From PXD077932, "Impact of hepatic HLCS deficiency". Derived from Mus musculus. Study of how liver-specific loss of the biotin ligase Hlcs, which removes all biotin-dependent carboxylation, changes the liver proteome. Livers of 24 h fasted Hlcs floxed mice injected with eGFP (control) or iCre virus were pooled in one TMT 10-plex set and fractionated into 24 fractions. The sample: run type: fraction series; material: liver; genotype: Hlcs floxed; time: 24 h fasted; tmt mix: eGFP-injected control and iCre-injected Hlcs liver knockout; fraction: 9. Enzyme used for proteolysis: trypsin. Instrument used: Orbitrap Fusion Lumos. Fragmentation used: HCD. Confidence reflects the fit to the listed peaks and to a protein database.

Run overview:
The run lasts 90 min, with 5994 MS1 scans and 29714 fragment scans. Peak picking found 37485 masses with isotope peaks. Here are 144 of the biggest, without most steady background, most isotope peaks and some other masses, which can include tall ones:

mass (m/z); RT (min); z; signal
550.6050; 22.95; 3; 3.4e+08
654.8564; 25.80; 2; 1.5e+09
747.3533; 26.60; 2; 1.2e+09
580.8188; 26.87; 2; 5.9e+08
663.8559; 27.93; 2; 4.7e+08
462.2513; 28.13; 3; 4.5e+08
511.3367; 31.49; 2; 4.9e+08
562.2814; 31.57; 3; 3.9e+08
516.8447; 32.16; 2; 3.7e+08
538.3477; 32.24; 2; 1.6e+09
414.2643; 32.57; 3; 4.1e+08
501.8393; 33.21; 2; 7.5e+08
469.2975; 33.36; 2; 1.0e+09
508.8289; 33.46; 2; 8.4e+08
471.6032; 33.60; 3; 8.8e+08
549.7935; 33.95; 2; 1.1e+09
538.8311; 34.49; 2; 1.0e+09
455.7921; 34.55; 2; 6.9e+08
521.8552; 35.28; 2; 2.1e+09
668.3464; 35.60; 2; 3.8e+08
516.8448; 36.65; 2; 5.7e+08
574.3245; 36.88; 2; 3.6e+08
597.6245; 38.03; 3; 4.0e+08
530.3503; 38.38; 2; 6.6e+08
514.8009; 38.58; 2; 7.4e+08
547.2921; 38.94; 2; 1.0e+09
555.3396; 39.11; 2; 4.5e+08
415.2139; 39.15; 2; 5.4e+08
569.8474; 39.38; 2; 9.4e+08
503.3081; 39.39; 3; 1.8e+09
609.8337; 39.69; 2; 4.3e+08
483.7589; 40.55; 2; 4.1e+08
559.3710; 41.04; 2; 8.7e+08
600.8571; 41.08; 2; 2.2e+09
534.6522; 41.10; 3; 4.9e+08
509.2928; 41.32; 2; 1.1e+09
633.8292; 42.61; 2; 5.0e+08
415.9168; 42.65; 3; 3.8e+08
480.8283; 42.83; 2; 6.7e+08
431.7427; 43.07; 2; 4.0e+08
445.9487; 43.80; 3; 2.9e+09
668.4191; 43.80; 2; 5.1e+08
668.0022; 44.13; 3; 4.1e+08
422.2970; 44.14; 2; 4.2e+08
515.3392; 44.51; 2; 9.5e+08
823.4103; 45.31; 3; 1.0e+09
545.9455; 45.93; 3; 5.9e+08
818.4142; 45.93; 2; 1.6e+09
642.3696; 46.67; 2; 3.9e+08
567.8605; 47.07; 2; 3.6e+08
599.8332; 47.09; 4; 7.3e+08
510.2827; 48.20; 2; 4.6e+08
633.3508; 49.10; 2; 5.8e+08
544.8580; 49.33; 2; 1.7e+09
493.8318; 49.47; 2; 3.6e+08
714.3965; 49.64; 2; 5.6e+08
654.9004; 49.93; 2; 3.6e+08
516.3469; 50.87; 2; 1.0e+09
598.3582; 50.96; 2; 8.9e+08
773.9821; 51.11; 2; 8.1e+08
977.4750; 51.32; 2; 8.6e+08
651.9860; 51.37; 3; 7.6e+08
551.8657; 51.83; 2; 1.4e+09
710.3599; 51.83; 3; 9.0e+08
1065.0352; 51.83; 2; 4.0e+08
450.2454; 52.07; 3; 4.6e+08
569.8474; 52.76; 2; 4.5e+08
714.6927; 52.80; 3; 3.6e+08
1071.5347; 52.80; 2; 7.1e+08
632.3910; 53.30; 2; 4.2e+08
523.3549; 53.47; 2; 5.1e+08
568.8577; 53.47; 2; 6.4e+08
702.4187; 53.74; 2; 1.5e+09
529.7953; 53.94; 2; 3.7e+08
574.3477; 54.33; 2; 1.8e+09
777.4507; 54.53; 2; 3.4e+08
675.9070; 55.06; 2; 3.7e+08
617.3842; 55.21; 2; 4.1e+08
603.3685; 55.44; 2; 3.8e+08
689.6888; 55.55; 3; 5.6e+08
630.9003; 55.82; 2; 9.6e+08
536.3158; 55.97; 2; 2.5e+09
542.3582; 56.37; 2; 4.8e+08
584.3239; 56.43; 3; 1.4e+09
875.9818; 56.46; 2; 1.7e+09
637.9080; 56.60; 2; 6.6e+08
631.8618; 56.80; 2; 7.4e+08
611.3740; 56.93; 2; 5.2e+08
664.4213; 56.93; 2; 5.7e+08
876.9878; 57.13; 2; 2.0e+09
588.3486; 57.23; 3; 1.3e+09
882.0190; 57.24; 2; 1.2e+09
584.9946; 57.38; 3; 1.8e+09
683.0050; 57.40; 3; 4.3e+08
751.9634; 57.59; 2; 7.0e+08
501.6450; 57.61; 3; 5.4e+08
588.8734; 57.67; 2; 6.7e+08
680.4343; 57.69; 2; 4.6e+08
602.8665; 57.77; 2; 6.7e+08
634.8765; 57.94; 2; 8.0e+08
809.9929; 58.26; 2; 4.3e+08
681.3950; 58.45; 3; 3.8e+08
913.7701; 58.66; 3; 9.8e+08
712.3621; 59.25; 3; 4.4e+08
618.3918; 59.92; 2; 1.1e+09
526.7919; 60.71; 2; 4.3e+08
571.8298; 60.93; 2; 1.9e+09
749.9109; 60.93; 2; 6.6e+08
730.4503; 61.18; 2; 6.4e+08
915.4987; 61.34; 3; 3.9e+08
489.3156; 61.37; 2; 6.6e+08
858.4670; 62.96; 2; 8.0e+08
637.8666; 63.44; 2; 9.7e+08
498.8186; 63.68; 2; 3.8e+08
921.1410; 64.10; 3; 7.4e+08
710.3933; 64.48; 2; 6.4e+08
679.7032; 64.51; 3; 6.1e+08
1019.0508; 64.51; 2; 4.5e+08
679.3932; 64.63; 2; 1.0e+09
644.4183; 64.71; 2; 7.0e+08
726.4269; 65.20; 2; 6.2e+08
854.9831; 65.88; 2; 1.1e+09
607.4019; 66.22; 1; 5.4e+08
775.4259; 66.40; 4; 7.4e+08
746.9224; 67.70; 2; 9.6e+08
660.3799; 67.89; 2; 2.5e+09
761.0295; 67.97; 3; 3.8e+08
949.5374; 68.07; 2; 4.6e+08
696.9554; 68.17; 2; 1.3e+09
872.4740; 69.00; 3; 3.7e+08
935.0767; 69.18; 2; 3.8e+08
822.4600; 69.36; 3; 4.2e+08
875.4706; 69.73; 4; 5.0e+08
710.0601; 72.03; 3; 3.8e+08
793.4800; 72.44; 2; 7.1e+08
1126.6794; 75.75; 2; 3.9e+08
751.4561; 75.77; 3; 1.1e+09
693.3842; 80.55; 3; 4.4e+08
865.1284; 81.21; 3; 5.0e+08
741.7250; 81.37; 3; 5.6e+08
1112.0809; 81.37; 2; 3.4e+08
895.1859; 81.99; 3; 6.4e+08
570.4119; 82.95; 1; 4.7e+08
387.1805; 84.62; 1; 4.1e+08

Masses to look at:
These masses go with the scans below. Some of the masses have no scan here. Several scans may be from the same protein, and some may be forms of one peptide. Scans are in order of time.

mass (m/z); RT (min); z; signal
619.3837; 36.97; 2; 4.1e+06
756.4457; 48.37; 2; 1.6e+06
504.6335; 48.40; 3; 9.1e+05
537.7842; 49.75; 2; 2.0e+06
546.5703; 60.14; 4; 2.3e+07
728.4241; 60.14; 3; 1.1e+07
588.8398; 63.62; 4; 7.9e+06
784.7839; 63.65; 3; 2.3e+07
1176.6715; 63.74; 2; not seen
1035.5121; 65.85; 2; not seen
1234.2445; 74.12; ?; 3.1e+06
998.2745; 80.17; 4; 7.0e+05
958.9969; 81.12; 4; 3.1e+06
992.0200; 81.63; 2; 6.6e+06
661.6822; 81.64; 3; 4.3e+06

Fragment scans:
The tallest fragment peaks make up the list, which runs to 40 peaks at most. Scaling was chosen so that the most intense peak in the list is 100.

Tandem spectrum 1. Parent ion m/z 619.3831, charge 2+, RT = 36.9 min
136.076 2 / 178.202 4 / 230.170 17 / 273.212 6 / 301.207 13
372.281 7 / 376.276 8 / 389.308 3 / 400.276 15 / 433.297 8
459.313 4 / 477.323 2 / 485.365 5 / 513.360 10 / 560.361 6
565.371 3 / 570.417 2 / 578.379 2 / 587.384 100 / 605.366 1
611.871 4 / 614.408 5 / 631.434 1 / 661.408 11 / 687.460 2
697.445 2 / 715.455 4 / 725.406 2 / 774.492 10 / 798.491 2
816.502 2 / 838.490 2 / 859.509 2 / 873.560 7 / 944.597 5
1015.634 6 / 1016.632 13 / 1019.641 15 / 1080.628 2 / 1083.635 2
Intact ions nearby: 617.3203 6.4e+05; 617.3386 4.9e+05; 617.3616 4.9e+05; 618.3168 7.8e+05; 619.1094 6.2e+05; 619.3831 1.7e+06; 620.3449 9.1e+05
Marked peaks: y1 +K(tmt) at 376.28, y4 +TTM(ox) at 725.41, y5 +I at 838.49, b1 +(tmt)-A at 301.21, b2 +V at 400.28, b3 +I at 513.36, b4 +T at 614.41, b5 +T at 715.46, y2-CH4SO at 459.31, y3-CH4SO at 560.36, y4-CH4SO at 661.41, y5-CH4SO at 774.49, y6-CH4SO at 873.56, b5-H2O at 697.45, b6-CH4SO at 798.49, a1 at 273.21, a2 at 372.28, a3 at 485.37, a5 at 687.46, precursor-CH4SO++ at 587.38, cleaved tag at 230.17
Call: (tmt)-AVITTM(ox)K(tmt)
Reliability: 0.99
Lower-ranked matches: none in contention
Source protein: 3-ketodihydrosphingosine reductase (Kdsr, Q6GV12)

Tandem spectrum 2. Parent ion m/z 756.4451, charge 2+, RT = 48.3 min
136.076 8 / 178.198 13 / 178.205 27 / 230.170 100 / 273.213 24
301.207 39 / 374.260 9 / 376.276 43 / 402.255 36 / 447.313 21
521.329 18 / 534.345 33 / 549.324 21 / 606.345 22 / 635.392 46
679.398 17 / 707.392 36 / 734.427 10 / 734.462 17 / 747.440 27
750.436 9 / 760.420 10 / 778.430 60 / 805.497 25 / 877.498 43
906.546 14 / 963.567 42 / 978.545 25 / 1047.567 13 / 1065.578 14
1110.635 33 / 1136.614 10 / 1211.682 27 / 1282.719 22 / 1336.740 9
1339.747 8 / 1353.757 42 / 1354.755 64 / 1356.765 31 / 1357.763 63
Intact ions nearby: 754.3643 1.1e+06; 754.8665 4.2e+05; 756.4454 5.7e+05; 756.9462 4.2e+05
Marked peaks: y1 +K(tmt) at 376.28, y2 +A at 447.31, y3 +S at 534.35, y4 +T at 635.39, y5 +V at 734.46, y6 +A at 805.50, y7 +T at 906.55, y8 +G at 963.57, y9 +F at 1110.64, y10 +T at 1211.68, b1 +(tmt)-A at 301.21, b2 +T at 402.26, b3 +F at 549.32, b4 +G at 606.35, b5 +T at 707.39, b6 +A at 778.43, b7 +V at 877.50, b8 +T at 978.55, b9 +S at 1065.58, b10 +A at 1136.61, b6-H2O at 760.42, b9-H2O at 1047.57, a1 at 273.21, a2 at 374.26, a3 at 521.33, a5 at 679.40, a6 at 750.44, precursor-H2O++ at 747.44, cleaved tag at 230.17
Call: (tmt)-ATFGTAVTSAK(tmt)
Reliability: 0.99
Lower-ranked matches: none in contention
Source protein: Serine hydrolase BPHL (Bphl, Q8R164)

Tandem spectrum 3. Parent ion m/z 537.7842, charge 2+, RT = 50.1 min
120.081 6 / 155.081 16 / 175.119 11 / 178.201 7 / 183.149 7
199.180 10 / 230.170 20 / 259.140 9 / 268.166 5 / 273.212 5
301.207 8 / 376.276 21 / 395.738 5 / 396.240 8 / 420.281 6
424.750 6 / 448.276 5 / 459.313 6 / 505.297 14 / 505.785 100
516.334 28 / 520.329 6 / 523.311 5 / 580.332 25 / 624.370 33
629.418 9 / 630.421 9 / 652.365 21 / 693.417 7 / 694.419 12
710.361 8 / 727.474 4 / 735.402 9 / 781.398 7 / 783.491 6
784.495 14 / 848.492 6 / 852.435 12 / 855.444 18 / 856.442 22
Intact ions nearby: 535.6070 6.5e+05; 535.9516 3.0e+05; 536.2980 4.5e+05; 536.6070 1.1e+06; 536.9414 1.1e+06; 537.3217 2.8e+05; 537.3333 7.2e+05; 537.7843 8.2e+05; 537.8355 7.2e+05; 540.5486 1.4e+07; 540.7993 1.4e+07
Marked peaks: y1 +R at 175.12, b1 +(tmt)-A at 301.21, b2 +F at 448.28, b3 +G at 505.30, b4 +F at 652.37, y2-NH3 at 259.14, y6-CH4SO at 710.36, b5-CH4SO at 735.40, a1 at 273.21, a2 at 420.28, a4 at 624.37, precursor-CH4SO++ at 505.79, imm F at 120.08, cleaved tag at 230.17
Call: (tmt)-AFGFM(ox)TR
Reliability: 0.99
Lower-ranked matches: none in contention
Source protein: Pterin-4-alpha-carbinolamine dehydratase (Pcbd1, P61458)

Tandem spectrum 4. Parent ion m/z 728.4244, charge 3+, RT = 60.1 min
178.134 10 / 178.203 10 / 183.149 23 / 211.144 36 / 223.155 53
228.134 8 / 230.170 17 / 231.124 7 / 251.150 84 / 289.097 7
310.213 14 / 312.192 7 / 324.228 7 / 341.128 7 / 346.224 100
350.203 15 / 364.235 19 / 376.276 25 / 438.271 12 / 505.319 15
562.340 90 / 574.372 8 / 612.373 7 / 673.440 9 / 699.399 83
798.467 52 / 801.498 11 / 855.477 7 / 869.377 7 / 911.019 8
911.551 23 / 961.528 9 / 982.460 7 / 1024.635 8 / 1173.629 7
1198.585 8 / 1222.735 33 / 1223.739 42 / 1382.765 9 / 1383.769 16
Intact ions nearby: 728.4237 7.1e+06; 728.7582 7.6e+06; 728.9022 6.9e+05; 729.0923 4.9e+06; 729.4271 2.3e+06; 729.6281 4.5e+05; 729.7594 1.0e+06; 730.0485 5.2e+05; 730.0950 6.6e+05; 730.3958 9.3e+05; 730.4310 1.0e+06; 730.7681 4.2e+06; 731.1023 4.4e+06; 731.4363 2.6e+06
Marked peaks: y1 +K(tmt) at 376.28, y2 +E at 505.32, y3 +G at 562.34, y4 +H at 699.40, y4++ at 350.20, y5 +V at 798.47, y6 +I at 911.55, y7 +L at 1024.64, y9 +PT at 1222.74, y10 +C(cam) at 1382.77, b2 +HL at 251.15, b3 +L at 364.24, b5 +PL at 574.37, b6 +V at 673.44, b7 +Q at 801.50, b8 +C(cam) at 961.53, b3-H2O at 346.22, a2 at 223.16, LP-CO internal at 183.15, LP internal at 211.14, VQ internal at 228.13, QC(cam) internal at 289.10, PLV internal at 310.21, PTL internal at 312.19, LLP internal at 324.23, PLVQ internal at 438.27, cleaved tag at 230.17, y9 M+1 at 1223.74, y10 M+1 at 1383.77
Call: HLLPLVQC(cam)PTLIVHGEK(tmt)
Reliability: 0.99
Lower-ranked matches: none in contention
Source protein: Serine hydrolase BPHL (Bphl, Q8R164)

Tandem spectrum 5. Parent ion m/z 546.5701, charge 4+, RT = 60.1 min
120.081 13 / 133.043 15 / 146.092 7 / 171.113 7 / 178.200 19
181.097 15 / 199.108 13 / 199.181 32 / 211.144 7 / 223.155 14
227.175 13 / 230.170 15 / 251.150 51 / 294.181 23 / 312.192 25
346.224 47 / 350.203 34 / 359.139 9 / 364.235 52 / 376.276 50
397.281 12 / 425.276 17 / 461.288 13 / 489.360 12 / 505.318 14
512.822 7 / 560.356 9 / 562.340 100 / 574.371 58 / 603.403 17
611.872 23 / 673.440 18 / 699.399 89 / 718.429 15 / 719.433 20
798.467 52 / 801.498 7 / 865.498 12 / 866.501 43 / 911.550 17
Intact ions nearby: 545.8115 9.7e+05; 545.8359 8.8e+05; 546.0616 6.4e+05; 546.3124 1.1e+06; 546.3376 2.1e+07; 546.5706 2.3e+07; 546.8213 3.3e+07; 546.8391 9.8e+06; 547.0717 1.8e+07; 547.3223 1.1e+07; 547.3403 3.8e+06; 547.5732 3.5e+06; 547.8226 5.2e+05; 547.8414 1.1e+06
The same neutral mass as scan 4, in a different charge state and at about the same time. The peaks in common include scan 4's b7, y1, y2, y3, y4, y4++, y5 and y6.
Marked peaks: y1 +K(tmt) at 376.28, y2 +E at 505.32, y3 +G at 562.34, y4 +H at 699.40, y4++ at 350.20, y5 +V at 798.47, y6 +I at 911.55, y7++ +L at 512.82, y9++ +PT at 611.87, b2 +HL at 251.15, b3 +L at 364.24, b4 +P at 461.29, b5 +L at 574.37, b6 +V at 673.44, b7 +Q at 801.50, b3-H2O at 346.22, a2 at 223.16, PT-CO internal at 171.11, PT-H2O internal at 181.10, PT internal at 199.11, LL-CO internal at 199.18, LP internal at 211.14, LL internal at 227.18, PTL-H2O internal at 294.18, PTL internal at 312.19, C(cam)PT internal at 359.14, PTLI internal at 425.28, imm C(cam) at 133.04, cleaved tag at 230.17
Call: HLLPLVQC(cam)PTLIVHGEK(tmt)
Reliability: 0.99
Lower-ranked matches: none in contention
Source protein: Serine hydrolase BPHL (Bphl, Q8R164)

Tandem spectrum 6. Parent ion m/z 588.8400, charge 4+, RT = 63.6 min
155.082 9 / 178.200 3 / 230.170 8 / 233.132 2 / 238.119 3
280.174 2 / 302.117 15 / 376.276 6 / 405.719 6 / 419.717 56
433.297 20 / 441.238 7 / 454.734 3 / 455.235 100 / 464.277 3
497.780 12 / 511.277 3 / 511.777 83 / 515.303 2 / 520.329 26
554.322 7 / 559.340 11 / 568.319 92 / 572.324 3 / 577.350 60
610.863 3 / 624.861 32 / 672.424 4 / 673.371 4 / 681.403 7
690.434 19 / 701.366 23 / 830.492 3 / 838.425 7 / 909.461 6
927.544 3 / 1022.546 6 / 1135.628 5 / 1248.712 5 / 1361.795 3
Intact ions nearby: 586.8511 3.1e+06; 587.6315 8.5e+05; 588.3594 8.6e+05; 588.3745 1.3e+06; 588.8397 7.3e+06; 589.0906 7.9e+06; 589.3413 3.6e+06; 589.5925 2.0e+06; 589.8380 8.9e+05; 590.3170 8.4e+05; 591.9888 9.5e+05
Marked peaks: y1 +K(tmt) at 376.28, y2 +G at 433.30, y3 +S at 520.33, y4 +G at 577.35, y5 +L at 690.43, b3 +(tmt)-VGE at 515.30, b4 +G at 572.32, b5 +E at 701.37, b6 +H at 838.43, b6++ at 419.72, b7 +A at 909.46, b7++ at 455.24, b8 +I at 1022.55, b8++ at 511.78, b9 +L at 1135.63, b9++ at 568.32, b10 +L at 1248.71, b10++ at 624.86, b11 +L at 1361.80, b11++ at 681.40, y4-H2O at 559.34, y4-H2O++ at 280.17, y5-H2O at 672.42, y7-CH4SO at 830.49, y8-CH4SO at 927.54, a5 at 673.37, PG internal at 155.08, PGM(ox) internal at 302.12, cleaved tag at 230.17
Call: (tmt)-VGEGEHAILLLPGM(ox)LGSGK(tmt)
Reliability: 0.98
Lower-ranked matches: none in contention
Source protein: Serine hydrolase BPHL (Bphl, Q8R164)

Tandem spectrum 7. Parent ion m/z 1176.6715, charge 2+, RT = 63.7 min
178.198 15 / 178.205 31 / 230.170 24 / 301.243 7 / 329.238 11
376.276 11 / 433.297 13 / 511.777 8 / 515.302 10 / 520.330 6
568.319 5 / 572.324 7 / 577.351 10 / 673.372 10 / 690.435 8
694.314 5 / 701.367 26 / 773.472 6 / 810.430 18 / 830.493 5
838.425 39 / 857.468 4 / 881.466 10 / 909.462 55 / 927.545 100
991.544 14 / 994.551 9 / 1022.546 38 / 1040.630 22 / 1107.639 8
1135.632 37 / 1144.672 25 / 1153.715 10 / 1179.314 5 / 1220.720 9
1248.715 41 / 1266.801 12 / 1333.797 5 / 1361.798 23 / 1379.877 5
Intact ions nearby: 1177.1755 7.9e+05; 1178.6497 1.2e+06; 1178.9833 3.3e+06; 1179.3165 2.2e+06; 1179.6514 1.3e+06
Same neutral mass as scan 6, at another charge and at about the same time. Recurring here: that scan's b9++, b10, b11, y1, y2, y3, y4 and y5.
Marked peaks: y1 +K(tmt) at 376.28, y2 +G at 433.30, y3 +S at 520.33, y4 +G at 577.35, y5 +L at 690.44, y8 +PGM(ox) at 991.54, b1 +(tmt)-V at 329.24, b3 +GE at 515.30, b4 +G at 572.32, b5 +E at 701.37, b6 +H at 838.43, b7 +A at 909.46, b8 +I at 1022.55, b9 +L at 1135.63, b9++ at 568.32, b10 +L at 1248.72, b11 +L at 1361.80, y6-CH4SO at 773.47, y7-CH4SO at 830.49, y8-CH4SO at 927.55, y9-CH4SO at 1040.63, y10-CH4SO at 1153.72, y11-CH4SO at 1266.80, y12-CH4SO at 1379.88, a1 at 301.24, a5 at 673.37, a6 at 810.43, a7 at 881.47, a8 at 994.55, a9 at 1107.64, a10 at 1220.72, a11 at 1333.80, precursor-CH4SO++ at 1144.67, cleaved tag at 230.17
Call: (tmt)-VGEGEHAILLLPGM(ox)LGSGK(tmt)
Reliability: 0.99
Lower-ranked matches: none in contention
Source protein: Serine hydrolase BPHL (Bphl, Q8R164)

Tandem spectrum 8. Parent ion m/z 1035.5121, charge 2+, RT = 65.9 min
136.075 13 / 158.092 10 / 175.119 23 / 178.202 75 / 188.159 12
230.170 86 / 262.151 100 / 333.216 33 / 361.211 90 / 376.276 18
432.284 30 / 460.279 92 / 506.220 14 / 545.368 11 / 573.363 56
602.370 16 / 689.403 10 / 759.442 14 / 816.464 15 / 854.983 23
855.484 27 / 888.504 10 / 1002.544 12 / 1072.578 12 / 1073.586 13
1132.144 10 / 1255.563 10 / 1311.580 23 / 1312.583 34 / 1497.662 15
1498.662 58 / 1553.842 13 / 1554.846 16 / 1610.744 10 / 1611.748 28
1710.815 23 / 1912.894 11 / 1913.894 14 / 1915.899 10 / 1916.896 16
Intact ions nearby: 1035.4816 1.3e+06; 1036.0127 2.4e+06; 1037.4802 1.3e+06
Marked peaks: y1 +R at 175.12, y2 +S at 262.15, y4 +ED at 506.22, y12 at 1311.58, y13 +W at 1497.66, y14 +I at 1610.74, b1 +(tmt)-M at 361.21, b2 +V at 460.28, b3 +I at 573.36, b4 +W at 759.44, b5 +G at 816.46, b8 +ANA at 1072.58, y1-NH3 at 158.09, a1 at 333.22, a2 at 432.28, a3 at 545.37, imm Y at 136.08, cleaved tag at 230.17, b8 M+1 at 1073.59, y12 M+1 at 1312.58
Call: (tmt)-MVIWGANAYVTEEDSR
Reliability: 0.99
Lower-ranked matches: none in contention
Source protein: Serine hydrolase BPHL (Bphl, Q8R164)

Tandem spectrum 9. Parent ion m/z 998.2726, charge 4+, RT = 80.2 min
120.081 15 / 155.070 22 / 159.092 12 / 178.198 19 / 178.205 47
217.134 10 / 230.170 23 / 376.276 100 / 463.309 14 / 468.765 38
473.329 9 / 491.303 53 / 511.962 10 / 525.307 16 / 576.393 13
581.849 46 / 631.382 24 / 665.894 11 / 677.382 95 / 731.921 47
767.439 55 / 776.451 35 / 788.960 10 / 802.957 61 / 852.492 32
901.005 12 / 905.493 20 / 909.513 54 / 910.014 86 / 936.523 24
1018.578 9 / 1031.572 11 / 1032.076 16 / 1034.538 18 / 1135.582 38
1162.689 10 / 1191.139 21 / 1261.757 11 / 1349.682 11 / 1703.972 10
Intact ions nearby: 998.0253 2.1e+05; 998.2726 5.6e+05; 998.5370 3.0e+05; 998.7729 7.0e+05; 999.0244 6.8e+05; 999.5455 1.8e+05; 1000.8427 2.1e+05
Marked peaks: y1 +K(tmt) at 376.28, y2 +D at 491.30, y3 +W at 677.38, y4 +V at 776.45, y5 +E at 905.49, y6 +E at 1034.54, y7 +T at 1135.58, y9 +DV at 1349.68, b6 at 936.52, b6++ at 468.77, b7++ +I at 525.31, b8 +L at 1162.69, b8++ at 581.85, b9 +V at 1261.76, b9++ at 631.38, b11++ +SN at 731.92, b12++ +A at 767.44, b12+++ at 511.96, b13++ +A at 802.96, b14 +V at 1703.97, b14++ at 852.49, b15++ +N at 909.51, b17++ +PF at 1031.57, b10-H2O++ at 665.89, b15-NH3++ at 901.01, imm F at 120.08, imm W at 159.09, cleaved tag at 230.17, b15++ M+1 at 910.01, b17++ M+1 at 1032.08
Call: (tmt)-RHQGIDILVSNAAVNPFFGNLM(ox)DVTEEVWDK(tmt) via the M+1 peak
Reliability: 0.90
Lower-ranked matches: none in contention
Source protein: Dehydrogenase/reductase SDR family member 4 (Dhrs4, Q99LB2)

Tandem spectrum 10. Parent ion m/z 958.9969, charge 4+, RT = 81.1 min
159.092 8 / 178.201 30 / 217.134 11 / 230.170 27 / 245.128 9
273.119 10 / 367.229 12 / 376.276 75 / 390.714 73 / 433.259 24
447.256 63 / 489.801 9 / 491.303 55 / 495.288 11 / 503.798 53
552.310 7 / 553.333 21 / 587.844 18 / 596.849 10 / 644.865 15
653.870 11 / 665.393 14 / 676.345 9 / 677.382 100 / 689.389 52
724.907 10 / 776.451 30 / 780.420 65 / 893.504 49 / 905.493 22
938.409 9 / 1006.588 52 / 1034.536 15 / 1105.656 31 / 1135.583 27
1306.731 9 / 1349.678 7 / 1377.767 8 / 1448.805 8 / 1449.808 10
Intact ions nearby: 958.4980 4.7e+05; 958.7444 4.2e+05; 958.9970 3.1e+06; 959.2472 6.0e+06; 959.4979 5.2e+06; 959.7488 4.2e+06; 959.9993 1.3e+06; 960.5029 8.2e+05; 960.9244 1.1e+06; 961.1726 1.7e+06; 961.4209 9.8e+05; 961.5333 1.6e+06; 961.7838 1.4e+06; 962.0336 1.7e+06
Marked peaks: y1 +K(tmt) at 376.28, y2 +D at 491.30, y3 +W at 677.38, y4 +V at 776.45, y5 +E at 905.49, y6 +E at 1034.54, y7 +T at 1135.58, y9 +DV at 1349.68, b1 +(tmt)-H at 367.23, b2 +Q at 495.29, b3 +G at 552.31, b4 +I at 665.39, b5 +D at 780.42, b5++ at 390.71, b6 +I at 893.50, b6++ at 447.26, b7 +L at 1006.59, b7++ at 503.80, b8 +V at 1105.66, b8++ at 553.33, b9++ +S at 596.85, b10 +N at 1306.73, b10++ at 653.87, b11 +A at 1377.77, b11++ at 689.39, b12 +A at 1448.81, b12++ at 724.91, b9-H2O++ at 587.84, b10-H2O++ at 644.87, PF-CO internal at 217.13, PF internal at 245.13, SNA internal at 273.12, PFFGNL internal at 676.35, imm W at 159.09, cleaved tag at 230.17, b12 M+1 at 1449.81
Call: (tmt)-HQGIDILVSNAAVNPFFGNLM(ox)DVTEEVWDK(tmt)
Reliability: 0.99
Lower-ranked matches: none in contention
Source protein: Dehydrogenase/reductase SDR family member 4 (Dhrs4, Q99LB2)

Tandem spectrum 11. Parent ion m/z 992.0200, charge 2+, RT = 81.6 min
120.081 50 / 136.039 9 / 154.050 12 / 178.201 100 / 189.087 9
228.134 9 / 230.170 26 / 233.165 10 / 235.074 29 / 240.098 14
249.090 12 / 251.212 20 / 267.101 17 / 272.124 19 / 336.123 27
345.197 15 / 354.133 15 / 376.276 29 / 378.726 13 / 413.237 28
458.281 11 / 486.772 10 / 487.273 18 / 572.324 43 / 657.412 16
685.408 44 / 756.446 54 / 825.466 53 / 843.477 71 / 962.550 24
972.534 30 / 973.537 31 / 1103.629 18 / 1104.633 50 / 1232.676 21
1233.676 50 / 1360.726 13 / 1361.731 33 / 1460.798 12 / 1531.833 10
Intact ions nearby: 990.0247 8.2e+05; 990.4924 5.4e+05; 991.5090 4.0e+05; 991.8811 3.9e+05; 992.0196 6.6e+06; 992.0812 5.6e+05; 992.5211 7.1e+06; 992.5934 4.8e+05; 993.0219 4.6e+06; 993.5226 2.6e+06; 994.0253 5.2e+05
Marked peaks: y2 +M(ox)T at 267.10, y3 +S at 354.13, b1 +(tmt)-D at 345.20, b2 +I at 458.28, b3 +N at 572.32, b4 +L at 685.41, b5 +A at 756.45, b6 +S at 843.48, b8 +FI at 1103.63, b9 +E at 1232.68, b10 +Q at 1360.73, y2-H2O at 249.09, y3-H2O at 336.12, b6-H2O at 825.47, b7-H2O at 972.53, a4 at 657.41, IN internal at 228.13, SM(ox) internal at 235.07, imm F at 120.08, cleaved tag at 230.17, b7-H2O M+1 at 973.54
Call: (tmt)-DINLASFIEQVAVSM(ox)T
Reliability: 0.99
Lower-ranked matches: none in contention
Source protein: Pterin-4-alpha-carbinolamine dehydratase (Pcbd1, P61458)

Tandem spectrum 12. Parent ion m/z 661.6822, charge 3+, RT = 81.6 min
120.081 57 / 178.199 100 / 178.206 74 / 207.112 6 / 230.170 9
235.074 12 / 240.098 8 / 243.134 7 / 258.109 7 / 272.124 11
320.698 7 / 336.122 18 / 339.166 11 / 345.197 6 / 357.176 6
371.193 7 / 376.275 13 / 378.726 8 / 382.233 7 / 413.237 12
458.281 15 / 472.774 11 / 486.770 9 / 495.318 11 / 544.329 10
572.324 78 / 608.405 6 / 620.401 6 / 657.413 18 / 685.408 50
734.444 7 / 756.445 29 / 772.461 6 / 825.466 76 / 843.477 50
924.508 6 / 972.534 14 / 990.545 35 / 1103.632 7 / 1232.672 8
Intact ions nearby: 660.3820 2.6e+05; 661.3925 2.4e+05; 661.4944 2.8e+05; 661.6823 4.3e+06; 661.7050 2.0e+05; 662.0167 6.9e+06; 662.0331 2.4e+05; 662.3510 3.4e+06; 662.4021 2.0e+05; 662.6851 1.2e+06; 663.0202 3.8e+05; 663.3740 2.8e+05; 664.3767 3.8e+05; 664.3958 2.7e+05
Same neutral mass as scan 11, at another charge and at about the same time. The peaks in common include scan 11's b1, b2, b3, b4, b5, b6, b8 and b9.
Marked peaks: b1 +(tmt)-D at 345.20, b2 +I at 458.28, b3 +N at 572.32, b4 +L at 685.41, b5 +A at 756.45, b6 +S at 843.48, b7 +F at 990.55, b8 +I at 1103.63, b9 +E at 1232.67, y3-H2O at 336.12, b6-H2O at 825.47, b7-H2O at 972.53, a3 at 544.33, a4 at 657.41, SM(ox) internal at 235.07, EQ-H2O internal at 240.10, IE internal at 243.13, EQ internal at 258.11, EQV-H2O internal at 339.17, EQV internal at 357.18, IEQ internal at 371.19, imm F at 120.08, cleaved tag at 230.17
Call: (tmt)-DINLASFIEQVAVSM(ox)T
Reliability: 0.99
Lower-ranked matches: none in contention
Source protein: Pterin-4-alpha-carbinolamine dehydratase (Pcbd1, P61458)

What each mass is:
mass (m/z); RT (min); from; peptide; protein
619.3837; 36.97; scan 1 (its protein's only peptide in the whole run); (tmt)-AVITTM(ox)K(tmt); Kdsr (rests on one peptide)
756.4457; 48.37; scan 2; (tmt)-ATFGTAVTSAK(tmt); Bphl
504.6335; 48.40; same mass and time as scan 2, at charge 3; (tmt)-ATFGTAVTSAK(tmt); Bphl
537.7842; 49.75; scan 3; (tmt)-AFGFM(ox)TR; Pcbd1
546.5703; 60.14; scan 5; HLLPLVQC(cam)PTLIVHGEK(tmt); Bphl
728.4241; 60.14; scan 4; HLLPLVQC(cam)PTLIVHGEK(tmt); Bphl
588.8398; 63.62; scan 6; (tmt)-VGEGEHAILLLPGM(ox)LGSGK(tmt); Bphl
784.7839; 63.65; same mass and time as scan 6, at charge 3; (tmt)-VGEGEHAILLLPGM(ox)LGSGK(tmt); Bphl
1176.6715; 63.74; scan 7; (tmt)-VGEGEHAILLLPGM(ox)LGSGK(tmt); Bphl
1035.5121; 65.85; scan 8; (tmt)-MVIWGANAYVTEEDSR; Bphl
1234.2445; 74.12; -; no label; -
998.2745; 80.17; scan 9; (tmt)-RHQGIDILVSNAAVNPFFGNLM(ox)DVTEEVWDK(tmt) via the M+1 peak; Dhrs4
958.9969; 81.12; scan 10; (tmt)-HQGIDILVSNAAVNPFFGNLM(ox)DVTEEVWDK(tmt); Dhrs4
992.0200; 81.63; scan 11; (tmt)-DINLASFIEQVAVSM(ox)T; Pcbd1
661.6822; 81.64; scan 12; (tmt)-DINLASFIEQVAVSM(ox)T; Pcbd1

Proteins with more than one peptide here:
- Scans 2, 4, 5, 6, 7 and 8: 4 peptides of Serine hydrolase BPHL (Bphl, Q8R164). These scans cover residues 33-43, 56-74, 159-174 and 227-243 of its 291 residues.
- Scans 3, 11 and 12: 2 peptides of Pterin-4-alpha-carbinolamine dehydratase (Pcbd1, P61458). These scans cover residues 46-52 and 89-104 of its 104 residues.
- Scans 9 and 10: 2 peptides of Dehydrogenase/reductase SDR family member 4 (Dhrs4, Q99LB2). These scans cover residues 107-137 of its 279 residues.